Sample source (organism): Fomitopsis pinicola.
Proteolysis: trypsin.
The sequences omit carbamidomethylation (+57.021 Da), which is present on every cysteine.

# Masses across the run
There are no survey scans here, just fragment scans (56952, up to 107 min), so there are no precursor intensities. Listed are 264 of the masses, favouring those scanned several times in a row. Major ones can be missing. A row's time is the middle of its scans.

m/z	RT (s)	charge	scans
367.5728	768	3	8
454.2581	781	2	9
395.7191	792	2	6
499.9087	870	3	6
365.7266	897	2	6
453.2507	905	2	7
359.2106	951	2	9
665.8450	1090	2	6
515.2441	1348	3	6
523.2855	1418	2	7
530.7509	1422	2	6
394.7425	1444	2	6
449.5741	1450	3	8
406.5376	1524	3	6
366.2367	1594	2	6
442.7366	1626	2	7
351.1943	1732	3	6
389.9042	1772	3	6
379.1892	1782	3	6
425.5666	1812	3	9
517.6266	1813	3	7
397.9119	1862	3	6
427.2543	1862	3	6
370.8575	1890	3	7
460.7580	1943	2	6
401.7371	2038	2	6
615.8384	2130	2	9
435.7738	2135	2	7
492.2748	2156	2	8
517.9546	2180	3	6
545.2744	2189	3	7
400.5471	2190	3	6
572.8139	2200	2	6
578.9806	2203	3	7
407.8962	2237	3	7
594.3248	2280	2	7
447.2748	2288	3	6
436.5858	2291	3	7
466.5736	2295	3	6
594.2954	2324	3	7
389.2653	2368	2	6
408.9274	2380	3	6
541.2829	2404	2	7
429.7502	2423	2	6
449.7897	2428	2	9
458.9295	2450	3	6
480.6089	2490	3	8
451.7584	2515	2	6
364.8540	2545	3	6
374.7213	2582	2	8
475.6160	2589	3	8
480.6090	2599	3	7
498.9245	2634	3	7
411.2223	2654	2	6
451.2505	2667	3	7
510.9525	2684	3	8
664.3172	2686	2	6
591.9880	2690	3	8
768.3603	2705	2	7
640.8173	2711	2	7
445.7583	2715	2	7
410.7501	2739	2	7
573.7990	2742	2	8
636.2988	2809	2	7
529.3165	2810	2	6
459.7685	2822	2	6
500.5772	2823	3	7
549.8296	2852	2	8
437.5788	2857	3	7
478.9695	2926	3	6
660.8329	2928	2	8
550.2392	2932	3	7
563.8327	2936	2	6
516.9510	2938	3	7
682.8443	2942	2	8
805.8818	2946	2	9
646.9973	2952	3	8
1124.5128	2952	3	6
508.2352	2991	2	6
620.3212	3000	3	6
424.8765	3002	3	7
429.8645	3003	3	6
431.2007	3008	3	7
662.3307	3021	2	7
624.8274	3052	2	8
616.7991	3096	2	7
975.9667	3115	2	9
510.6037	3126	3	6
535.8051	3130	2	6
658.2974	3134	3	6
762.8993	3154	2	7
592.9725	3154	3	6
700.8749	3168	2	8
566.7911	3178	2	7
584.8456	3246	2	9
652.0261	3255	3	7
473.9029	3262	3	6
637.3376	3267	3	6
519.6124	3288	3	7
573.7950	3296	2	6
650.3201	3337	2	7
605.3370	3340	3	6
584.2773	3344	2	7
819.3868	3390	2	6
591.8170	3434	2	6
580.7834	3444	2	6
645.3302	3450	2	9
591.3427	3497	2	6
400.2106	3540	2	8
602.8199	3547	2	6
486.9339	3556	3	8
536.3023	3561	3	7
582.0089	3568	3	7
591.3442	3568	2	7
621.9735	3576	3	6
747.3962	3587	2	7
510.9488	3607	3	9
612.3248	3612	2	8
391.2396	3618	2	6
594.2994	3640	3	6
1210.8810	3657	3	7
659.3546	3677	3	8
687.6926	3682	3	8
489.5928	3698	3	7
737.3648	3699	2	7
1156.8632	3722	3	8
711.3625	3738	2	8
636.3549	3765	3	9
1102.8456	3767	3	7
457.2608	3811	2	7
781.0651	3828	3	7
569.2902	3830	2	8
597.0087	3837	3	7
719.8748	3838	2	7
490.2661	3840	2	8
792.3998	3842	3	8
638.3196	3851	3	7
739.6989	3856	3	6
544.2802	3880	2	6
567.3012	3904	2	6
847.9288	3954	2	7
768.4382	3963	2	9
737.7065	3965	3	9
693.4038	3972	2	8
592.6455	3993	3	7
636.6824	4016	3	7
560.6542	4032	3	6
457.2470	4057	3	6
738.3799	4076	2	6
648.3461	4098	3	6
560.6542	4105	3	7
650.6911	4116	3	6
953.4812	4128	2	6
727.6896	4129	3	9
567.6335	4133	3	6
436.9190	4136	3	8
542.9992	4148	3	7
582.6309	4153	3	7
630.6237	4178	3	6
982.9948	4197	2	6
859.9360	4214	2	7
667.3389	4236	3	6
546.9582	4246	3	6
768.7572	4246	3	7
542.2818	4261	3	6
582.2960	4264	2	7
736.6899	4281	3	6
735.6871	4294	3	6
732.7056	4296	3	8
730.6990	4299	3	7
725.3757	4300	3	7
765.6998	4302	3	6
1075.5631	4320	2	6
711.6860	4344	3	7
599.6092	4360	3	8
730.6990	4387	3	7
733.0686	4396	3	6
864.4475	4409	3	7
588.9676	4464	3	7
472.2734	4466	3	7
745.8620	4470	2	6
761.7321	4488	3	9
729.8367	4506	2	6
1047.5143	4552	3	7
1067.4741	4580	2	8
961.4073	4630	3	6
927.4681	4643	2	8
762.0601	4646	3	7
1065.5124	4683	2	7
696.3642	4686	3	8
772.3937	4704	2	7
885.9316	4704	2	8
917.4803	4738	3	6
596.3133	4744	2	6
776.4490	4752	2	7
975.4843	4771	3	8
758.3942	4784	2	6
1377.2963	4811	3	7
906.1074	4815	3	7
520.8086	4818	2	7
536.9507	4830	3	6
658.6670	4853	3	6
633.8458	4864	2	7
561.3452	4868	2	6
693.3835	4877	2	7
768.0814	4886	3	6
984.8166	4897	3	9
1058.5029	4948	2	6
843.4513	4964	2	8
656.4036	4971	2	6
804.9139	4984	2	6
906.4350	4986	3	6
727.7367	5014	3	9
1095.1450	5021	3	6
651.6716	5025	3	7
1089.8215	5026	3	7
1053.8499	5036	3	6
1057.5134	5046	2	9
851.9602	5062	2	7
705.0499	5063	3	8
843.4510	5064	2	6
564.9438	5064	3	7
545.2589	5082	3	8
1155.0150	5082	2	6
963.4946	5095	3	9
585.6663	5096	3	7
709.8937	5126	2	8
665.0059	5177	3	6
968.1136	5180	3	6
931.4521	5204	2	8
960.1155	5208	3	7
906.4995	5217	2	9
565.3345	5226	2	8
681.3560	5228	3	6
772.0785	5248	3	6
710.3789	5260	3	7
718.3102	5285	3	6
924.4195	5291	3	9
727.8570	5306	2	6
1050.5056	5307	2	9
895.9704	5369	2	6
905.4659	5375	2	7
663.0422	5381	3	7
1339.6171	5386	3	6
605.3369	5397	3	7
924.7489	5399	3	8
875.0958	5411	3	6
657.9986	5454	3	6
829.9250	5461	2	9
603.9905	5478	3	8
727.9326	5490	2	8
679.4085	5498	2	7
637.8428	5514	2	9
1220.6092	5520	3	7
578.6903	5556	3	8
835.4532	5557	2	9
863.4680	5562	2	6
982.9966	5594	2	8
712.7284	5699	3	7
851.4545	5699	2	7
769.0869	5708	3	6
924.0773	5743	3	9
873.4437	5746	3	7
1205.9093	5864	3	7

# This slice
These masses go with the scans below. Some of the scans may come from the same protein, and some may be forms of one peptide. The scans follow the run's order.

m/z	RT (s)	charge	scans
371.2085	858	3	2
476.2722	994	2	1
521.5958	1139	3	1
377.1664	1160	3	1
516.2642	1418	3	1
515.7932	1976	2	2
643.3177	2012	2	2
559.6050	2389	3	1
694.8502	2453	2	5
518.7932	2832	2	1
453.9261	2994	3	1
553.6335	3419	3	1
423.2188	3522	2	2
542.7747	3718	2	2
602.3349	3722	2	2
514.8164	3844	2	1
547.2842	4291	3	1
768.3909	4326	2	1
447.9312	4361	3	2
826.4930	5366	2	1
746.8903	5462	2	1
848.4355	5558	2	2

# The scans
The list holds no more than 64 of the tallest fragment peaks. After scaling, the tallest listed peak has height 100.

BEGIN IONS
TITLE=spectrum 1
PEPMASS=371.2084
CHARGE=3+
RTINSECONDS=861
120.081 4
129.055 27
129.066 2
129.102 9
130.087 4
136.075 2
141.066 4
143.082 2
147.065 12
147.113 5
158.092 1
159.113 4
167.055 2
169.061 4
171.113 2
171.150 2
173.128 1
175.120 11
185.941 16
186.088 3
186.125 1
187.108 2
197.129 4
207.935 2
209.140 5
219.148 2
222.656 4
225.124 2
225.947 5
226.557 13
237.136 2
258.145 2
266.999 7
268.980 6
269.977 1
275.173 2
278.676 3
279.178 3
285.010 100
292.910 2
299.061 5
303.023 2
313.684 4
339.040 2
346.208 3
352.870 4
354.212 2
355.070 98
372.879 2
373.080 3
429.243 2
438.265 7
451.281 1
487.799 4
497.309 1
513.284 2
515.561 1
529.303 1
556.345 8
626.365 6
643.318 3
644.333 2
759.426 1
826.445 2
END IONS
Fragment assignments: y1 at 175.12; y4 at 529.30; y5 at 626.37; y5++ at 313.68; y7 at 826.45; b2 at 187.11; y1-NH3 at 158.09; a2 at 159.11
Peptide call: VSVAEPPKER
Match confidence: very likely

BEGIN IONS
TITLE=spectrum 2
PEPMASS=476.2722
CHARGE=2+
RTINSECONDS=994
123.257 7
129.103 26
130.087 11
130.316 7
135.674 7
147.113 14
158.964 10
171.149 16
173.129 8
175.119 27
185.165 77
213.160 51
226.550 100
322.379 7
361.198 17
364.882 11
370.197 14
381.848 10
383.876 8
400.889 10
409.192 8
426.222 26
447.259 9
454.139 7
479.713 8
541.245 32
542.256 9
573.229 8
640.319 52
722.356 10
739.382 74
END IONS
Fragment assignments: y1 at 175.12; y3 at 426.22; y4 at 541.25; y5 at 640.32; y6 at 739.38; y6++ at 370.20; b2 at 213.16; y3-NH3 at 409.19; y6-NH3 at 722.36; y6-H2O++ at 361.20; a2 at 185.17
Peptide call: LVVVDNHR
Match confidence: near certain

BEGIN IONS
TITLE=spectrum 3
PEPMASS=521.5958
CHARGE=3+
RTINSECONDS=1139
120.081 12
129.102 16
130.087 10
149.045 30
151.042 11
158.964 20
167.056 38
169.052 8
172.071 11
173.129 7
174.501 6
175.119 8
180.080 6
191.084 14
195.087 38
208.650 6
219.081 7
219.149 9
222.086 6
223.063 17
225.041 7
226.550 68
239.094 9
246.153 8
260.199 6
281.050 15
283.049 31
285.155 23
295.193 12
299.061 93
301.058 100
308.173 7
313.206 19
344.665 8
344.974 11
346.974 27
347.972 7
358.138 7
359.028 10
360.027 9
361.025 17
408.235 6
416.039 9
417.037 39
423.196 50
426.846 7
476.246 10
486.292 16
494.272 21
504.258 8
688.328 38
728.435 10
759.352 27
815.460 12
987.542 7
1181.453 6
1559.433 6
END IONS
Fragment assignments: y2 at 260.20; y4 at 486.29; y7 at 728.44; y8 at 815.46; y8++ at 408.24; y10 at 987.54; y10++ at 494.27; b2 at 219.08; y1-H2O at 129.10; y1-NH3 at 130.09; a2 at 191.08
Peptide call: M[Oxidation]AEEVTASGGKPELK
Match confidence: very likely

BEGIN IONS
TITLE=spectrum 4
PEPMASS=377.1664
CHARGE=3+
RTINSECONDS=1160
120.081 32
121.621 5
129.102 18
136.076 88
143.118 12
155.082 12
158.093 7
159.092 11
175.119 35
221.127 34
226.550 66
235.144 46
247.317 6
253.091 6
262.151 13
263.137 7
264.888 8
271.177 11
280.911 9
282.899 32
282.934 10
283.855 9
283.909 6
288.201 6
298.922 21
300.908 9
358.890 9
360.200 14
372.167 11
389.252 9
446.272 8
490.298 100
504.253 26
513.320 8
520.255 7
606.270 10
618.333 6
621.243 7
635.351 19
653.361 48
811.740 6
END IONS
Fragment assignments: y1 at 175.12; y3 at 360.20; y5 at 606.27; y6++ at 372.17; y1-NH3 at 158.09; b5-H2O at 621.24; W immonium at 159.09
Peptide call: EAWHDMGQR
Match confidence: very likely

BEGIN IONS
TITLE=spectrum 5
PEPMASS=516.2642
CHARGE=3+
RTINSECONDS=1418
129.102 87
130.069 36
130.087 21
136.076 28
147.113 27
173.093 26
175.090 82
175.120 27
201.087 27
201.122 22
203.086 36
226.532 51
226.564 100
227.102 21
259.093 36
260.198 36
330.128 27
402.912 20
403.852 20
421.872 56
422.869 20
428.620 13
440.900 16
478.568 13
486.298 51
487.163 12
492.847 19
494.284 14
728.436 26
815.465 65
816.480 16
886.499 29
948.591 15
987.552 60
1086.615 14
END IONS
Relative to scan 3, the neutral mass is about 15.99 Da lighter. The peaks in common include that scan's y2, y4, y7, y8, y10 and y10++. Moved by the same mass: that scan's b2 to 203.09.
Fragment assignments: y1 at 147.11; y2 at 260.20; y4 at 486.30; y7 at 728.44; y8 at 815.47; y9 at 886.50; y10 at 987.55; y10++ at 494.28; y11 at 1086.62; b2 at 203.09; y1-H2O at 129.10; y1-NH3 at 130.09; a2 at 175.09; internal-AEE at 330.13
Peptide call: MAEEVTASGGKPELK
Match confidence: near certain

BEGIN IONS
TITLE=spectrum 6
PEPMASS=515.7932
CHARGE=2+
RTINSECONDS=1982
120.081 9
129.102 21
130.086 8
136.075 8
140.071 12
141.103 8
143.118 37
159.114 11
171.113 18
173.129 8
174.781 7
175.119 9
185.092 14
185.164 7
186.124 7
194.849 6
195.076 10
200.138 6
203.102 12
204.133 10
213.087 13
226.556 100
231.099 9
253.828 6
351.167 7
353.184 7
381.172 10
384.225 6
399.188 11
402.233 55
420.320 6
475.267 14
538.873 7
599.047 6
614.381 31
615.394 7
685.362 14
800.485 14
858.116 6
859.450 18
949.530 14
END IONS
Fragment assignments: y2 at 204.13; y4 at 402.23; y6 at 614.38; y8 at 800.49; b2 at 231.10; y1-H2O at 129.10; y1-NH3 at 130.09; y2-H2O at 186.12; y4-H2O at 384.23; b2-H2O at 213.09; b4-H2O at 399.19; a2 at 203.10
Peptide call: ETSVVLPTGK
Match confidence: very likely

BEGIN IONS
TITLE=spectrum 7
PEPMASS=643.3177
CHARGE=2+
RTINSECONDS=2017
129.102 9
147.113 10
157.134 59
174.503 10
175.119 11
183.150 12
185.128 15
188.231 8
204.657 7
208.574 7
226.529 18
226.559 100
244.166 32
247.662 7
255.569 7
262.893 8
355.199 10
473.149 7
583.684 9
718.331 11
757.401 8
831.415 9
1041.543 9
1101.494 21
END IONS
Fragment assignments: y1 at 147.11; y2 at 244.17; y7 at 757.40; y10 at 1101.49; b2 at 185.13; y1-H2O at 129.10; y3-H2O at 355.20; a2 at 157.13
Peptide call: AIDDNGDVIEPK
Match confidence: very likely

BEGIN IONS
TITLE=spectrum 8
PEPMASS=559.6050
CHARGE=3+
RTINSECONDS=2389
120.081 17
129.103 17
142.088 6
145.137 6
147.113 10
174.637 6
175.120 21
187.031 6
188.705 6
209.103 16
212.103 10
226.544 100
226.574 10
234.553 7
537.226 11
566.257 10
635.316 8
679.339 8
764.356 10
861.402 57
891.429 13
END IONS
Fragment assignments: y1 at 175.12; y4 at 537.23; y6 at 764.36; y7 at 861.40; b2 at 209.10; b5 at 566.26; b6 at 679.34
Peptide call: HALEDLHPNIACMR
Match confidence: near certain

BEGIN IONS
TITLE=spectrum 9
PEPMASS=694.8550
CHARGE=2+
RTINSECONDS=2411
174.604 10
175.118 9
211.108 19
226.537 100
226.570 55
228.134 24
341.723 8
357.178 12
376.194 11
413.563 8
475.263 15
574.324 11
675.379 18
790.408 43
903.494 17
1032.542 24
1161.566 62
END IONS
Fragment assignments: y1 at 175.12; y4 at 376.19; y5 at 475.26; y6 at 574.32; y7 at 675.38; y8 at 790.41; y9 at 903.49; y10 at 1032.54; y11 at 1161.57; b2 at 228.13; b3 at 357.18; b2-NH3 at 211.11
Peptide call: VQEEIDTVVGSGR
Match confidence: near certain

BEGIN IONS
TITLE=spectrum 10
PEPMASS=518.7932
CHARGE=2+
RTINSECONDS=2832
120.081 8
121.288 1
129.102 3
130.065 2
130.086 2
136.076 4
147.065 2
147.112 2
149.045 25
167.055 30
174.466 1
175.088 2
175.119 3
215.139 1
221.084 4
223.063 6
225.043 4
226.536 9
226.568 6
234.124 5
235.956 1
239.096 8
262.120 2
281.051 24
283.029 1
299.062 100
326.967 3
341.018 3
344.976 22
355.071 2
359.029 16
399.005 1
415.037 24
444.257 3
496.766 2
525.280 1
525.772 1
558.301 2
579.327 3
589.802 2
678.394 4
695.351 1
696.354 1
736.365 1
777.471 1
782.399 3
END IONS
Fragment assignments: y1 at 175.12; y5 at 579.33; y6 at 678.39; y7 at 777.47; F immonium at 120.08
Peptide call: TGTVVFLGSR
Match confidence: very likely

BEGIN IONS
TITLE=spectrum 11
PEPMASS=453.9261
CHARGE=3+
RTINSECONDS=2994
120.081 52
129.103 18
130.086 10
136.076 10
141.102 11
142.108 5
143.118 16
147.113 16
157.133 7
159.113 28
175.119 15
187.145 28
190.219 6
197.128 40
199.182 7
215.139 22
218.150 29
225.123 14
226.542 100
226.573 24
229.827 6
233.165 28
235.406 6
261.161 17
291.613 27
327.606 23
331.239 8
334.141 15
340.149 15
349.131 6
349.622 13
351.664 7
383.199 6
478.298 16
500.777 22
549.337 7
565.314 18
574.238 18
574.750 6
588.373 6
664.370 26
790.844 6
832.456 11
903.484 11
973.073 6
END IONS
Fragment assignments: y1 at 175.12; y7 at 832.46; y8 at 903.48; y9++ at 500.78; b2 at 261.16; a2 at 233.17; F immonium at 120.08
Peptide call: FLVPADELTAKR
Match confidence: near certain

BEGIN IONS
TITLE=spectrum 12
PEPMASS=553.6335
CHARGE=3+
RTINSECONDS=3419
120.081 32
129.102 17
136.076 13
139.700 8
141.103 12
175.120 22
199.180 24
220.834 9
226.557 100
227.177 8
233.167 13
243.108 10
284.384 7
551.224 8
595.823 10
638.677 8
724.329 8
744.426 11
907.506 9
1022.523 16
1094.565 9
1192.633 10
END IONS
Fragment assignments: y1 at 175.12; y6 at 744.43; y7 at 907.51; y8 at 1022.52; y10++ at 595.82; b2 at 227.18; a2 at 199.18; Y immonium at 136.08
Peptide call: LLQNPADYVDNLKR
Match confidence: very likely

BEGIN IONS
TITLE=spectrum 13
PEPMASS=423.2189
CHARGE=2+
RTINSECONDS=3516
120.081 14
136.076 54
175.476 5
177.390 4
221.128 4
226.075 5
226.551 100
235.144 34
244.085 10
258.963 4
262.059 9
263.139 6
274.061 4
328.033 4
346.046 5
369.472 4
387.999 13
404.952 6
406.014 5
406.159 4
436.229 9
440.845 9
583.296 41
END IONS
Fragment assignments: y4 at 436.23; y5 at 583.30; b2 at 263.14; a2 at 235.14; F immonium at 120.08; Y immonium at 136.08
Peptide call: YVFGFGR
Match confidence: long shot

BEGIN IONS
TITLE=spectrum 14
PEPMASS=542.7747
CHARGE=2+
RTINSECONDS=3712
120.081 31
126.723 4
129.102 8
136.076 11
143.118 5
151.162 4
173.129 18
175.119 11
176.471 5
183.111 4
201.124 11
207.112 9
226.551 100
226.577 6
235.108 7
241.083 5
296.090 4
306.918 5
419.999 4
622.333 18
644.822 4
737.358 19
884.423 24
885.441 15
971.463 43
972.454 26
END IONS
Fragment assignments: y1 at 175.12; y5 at 622.33; y6 at 737.36; y7 at 884.42; y8 at 971.46; b2 at 201.12; b2-H2O at 183.11; a2 at 173.13; internal-SF-CO at 207.11; internal-SF at 235.11; F immonium at 120.08
Peptide call: ISFDNSVFR
Match confidence: near certain

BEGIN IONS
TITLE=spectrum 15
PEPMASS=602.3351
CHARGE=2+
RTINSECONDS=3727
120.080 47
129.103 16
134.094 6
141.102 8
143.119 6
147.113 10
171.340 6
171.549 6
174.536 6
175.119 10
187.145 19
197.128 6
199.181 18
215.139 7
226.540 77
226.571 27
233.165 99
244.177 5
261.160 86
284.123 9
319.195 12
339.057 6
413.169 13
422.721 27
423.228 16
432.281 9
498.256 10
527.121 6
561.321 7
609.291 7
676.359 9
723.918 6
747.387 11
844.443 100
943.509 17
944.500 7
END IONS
Compared with scan 11, this peptide measures about 156.10 Da lighter. Recurring here: that scan's b2. Moved by the same mass, divided by the ion's charge: scan 11's y7 to 676.36 (y6 here), y8 to 747.39 (y7 here), y9++ to 422.72 (y8++ here).
Fragment assignments: y1 at 147.11; y3 at 319.20; y4 at 432.28; y5 at 561.32; y6 at 676.36; y7 at 747.39; y8 at 844.44; y8++ at 422.72; y9 at 943.51; b2 at 261.16; y1-H2O at 129.10; a2 at 233.17; internal-LT-CO at 187.15; internal-VP at 197.13; internal-LT at 215.14; internal-PAD at 284.12; internal-PADE at 413.17; F immonium at 120.08
Peptide call: FLVPADELTAK
Match confidence: near certain

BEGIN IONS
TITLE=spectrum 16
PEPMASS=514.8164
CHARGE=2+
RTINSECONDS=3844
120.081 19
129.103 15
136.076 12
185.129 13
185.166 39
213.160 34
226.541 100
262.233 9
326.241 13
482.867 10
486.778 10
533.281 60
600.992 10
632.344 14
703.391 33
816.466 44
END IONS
Fragment assignments: y5 at 533.28; y6 at 632.34; y7 at 703.39; y8 at 816.47; b2 at 213.16; b3 at 326.24; a2 at 185.17; internal-IA at 185.13; F immonium at 120.08
Peptide call: VIIAVPGGFR
Match confidence: very likely

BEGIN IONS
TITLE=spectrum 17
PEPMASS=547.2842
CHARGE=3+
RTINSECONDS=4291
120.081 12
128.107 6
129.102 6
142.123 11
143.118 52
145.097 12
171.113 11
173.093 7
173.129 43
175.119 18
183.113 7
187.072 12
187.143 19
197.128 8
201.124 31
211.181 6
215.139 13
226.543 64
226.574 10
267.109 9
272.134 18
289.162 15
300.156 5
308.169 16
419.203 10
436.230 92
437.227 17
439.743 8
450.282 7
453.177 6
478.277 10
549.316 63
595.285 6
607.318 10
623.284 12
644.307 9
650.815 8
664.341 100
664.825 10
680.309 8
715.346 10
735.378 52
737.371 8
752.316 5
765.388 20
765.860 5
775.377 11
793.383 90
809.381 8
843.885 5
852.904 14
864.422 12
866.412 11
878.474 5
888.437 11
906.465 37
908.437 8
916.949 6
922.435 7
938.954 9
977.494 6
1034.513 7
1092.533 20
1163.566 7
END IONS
Fragment assignments: nothing assigned
Peptide call: no reliable match
A peptide near this m/z would explain some peaks: GLGLHEGEIADIFNR, charge 3, m/z 547.62; its peaks: b2 at 171.11; y1 at 175.12; y2 at 289.16; y3 at 436.23; b5 at 478.28; y4 at 549.32; b6 at 607.32; b7 at 664.34; y6 at 735.38; b8 at 793.38; b9 at 906.47; b11 at 1092.53; y10 at 1163.57

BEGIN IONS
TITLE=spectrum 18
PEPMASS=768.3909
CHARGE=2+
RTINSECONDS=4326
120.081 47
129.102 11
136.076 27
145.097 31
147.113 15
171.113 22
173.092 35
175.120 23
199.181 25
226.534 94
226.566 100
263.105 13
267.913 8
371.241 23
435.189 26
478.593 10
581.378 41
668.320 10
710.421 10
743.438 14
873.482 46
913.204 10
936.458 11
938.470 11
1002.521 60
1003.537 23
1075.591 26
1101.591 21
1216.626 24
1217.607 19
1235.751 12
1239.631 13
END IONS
Fragment assignments: y1 at 175.12; y3 at 371.24; y5 at 581.38; y6 at 710.42; y7 at 873.48; y8 at 1002.52; y9 at 1101.59; y10 at 1216.63; b2 at 173.09; b4 at 435.19; a2 at 145.10; internal-FD at 263.11; F immonium at 120.08; Y immonium at 136.08
Peptide call: TAFDVEYEPIPVR
Match confidence: near certain

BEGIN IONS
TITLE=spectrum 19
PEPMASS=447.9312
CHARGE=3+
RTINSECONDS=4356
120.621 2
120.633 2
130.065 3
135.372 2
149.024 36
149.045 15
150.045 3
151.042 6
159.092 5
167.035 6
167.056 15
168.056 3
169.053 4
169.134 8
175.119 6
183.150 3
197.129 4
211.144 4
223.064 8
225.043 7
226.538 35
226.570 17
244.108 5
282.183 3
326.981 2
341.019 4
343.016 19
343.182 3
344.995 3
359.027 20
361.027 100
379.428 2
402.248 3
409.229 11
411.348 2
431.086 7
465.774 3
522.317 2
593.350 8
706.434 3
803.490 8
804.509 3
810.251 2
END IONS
Fragment assignments: y1 at 175.12; y3 at 409.23; y4 at 522.32; y5 at 593.35; y6 at 706.43; y7 at 803.49; y7++ at 402.25; b2 at 244.11; b3 at 343.18; W immonium at 159.09
Peptide call: WGVPVPLALPHR
Match confidence: very likely

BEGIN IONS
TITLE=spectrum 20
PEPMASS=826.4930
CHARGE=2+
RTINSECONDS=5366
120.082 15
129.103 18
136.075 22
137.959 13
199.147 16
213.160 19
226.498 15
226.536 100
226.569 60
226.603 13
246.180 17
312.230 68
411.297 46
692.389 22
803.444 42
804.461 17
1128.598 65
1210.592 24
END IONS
Fragment assignments: y2 at 246.18; y8 at 803.44; y11 at 1128.60; b2 at 199.15; b3 at 312.23; b4 at 411.30; y1-H2O at 129.10; internal-VI at 213.16; F immonium at 120.08
Peptide call: VVIVIPEVPGFAGQVK
Match confidence: very likely

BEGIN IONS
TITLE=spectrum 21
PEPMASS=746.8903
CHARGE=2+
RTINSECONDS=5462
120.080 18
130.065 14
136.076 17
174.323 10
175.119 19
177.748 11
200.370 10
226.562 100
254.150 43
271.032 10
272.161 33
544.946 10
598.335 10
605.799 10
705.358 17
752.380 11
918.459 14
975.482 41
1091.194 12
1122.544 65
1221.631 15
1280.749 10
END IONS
Fragment assignments: y1 at 175.12; y5 at 705.36; y7 at 918.46; y8 at 975.48; y9 at 1122.54; y10 at 1221.63; b3 at 272.16; b3-H2O at 254.15; F immonium at 120.08
Peptide call: GTLVFGNVWNMVR
Match confidence: likely
Alternatives: GTIVFGNVWNMVR (long shot)
I/L variants: identical fragment masses.

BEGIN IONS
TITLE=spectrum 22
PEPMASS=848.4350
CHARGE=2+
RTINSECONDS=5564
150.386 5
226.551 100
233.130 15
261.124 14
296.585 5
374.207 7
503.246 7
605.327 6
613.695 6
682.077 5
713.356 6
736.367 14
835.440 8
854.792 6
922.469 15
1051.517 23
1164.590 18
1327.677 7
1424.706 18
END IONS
Fragment assignments: y5 at 605.33; y6 at 736.37; y7 at 835.44; y8 at 922.47; y9 at 1051.52; y10 at 1164.59; y11 at 1327.68; y12 at 1424.71; internal-LPY at 374.21
Peptide call: ASLPYLESVMSETLR
Match confidence: near certain

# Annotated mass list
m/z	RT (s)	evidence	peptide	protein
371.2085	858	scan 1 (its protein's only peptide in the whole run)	VSVAEPPKER	RRM domain-containing protein (S8DJ31) (rests on one peptide)
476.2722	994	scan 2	LVVVDNHR	Phospholipase (S8DX76)
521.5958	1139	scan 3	M[Oxidation]AEEVTASGGKPELK	Phospholipase (S8DX76)
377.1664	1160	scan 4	EAWHDMGQR	Phospholipase (S8DX76)
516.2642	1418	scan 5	MAEEVTASGGKPELK	Phospholipase (S8DX76)
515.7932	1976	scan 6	ETSVVLPTGK	Phospholipase (S8DX76)
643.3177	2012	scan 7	AIDDNGDVIEPK	Cytochrome P450 (S8EKV0)
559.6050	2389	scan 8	HALEDLHPNIACMR	Phospholipase (S8DX76)
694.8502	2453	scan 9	VQEEIDTVVGSGR	Cytochrome P450 (S8EKV0)
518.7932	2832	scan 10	TGTVVFLGSR	NAD-binding protein (S8F2Q5)
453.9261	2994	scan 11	FLVPADELTAKR	Cytochrome P450 (S8EKV0)
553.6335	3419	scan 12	LLQNPADYVDNLKR	Cytochrome P450 (S8EKV0)
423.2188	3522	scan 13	YVFGFGR (only a guess)	Cytochrome P450 (S8EKV0), if the peptide is right
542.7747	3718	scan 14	ISFDNSVFR	Cytochrome P450 (S8EKV0)
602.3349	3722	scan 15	FLVPADELTAK	Cytochrome P450 (S8EKV0)
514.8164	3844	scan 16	VIIAVPGGFR	NAD-binding protein (S8F2Q5)
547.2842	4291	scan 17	not assigned	-
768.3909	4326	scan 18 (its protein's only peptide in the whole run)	TAFDVEYEPIPVR	PHD-type domain-containing protein (S8FIB8) (rests on one peptide)
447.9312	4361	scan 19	WGVPVPLALPHR	Cytochrome P450 (S8EKV0)
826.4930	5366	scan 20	VVIVIPEVPGFAGQVK	Phospholipase (S8DX76)
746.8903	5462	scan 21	GTLVFGNVWNMVR (I or L uncertain)	Cytochrome P450 (S8EKV0)
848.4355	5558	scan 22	ASLPYLESVMSETLR	Cytochrome P450 (S8EKV0)

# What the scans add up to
- Scans 2, 3, 4, 5, 6, 8 and 20: 6 peptides of Phospholipase (FOMPIDRAFT_1053909, S8DX76, Fomitopsis schrenkii). These scans cover residues 156-169, 189-196, 324-332, 440-455 and 546-570 of its 852 residues.
- Scans 7, 9, 11, 12, 14, 15, 19, 21 and 22: 9 peptides of Cytochrome P450 (FOMPIDRAFT_1112479, S8EKV0, Fomitopsis schrenkii). These scans cover residues 156-169, 334-346, 354-380, 395-407, 423-434 and 475-495 of its 523 residues. Scan 13 may belong here too.
- Scans 10 and 16: 2 peptides of NAD-binding protein (FOMPIDRAFT_146037, S8F2Q5, Fomitopsis schrenkii). These scans cover residues 136-145 and 183-192 of its 303 residues.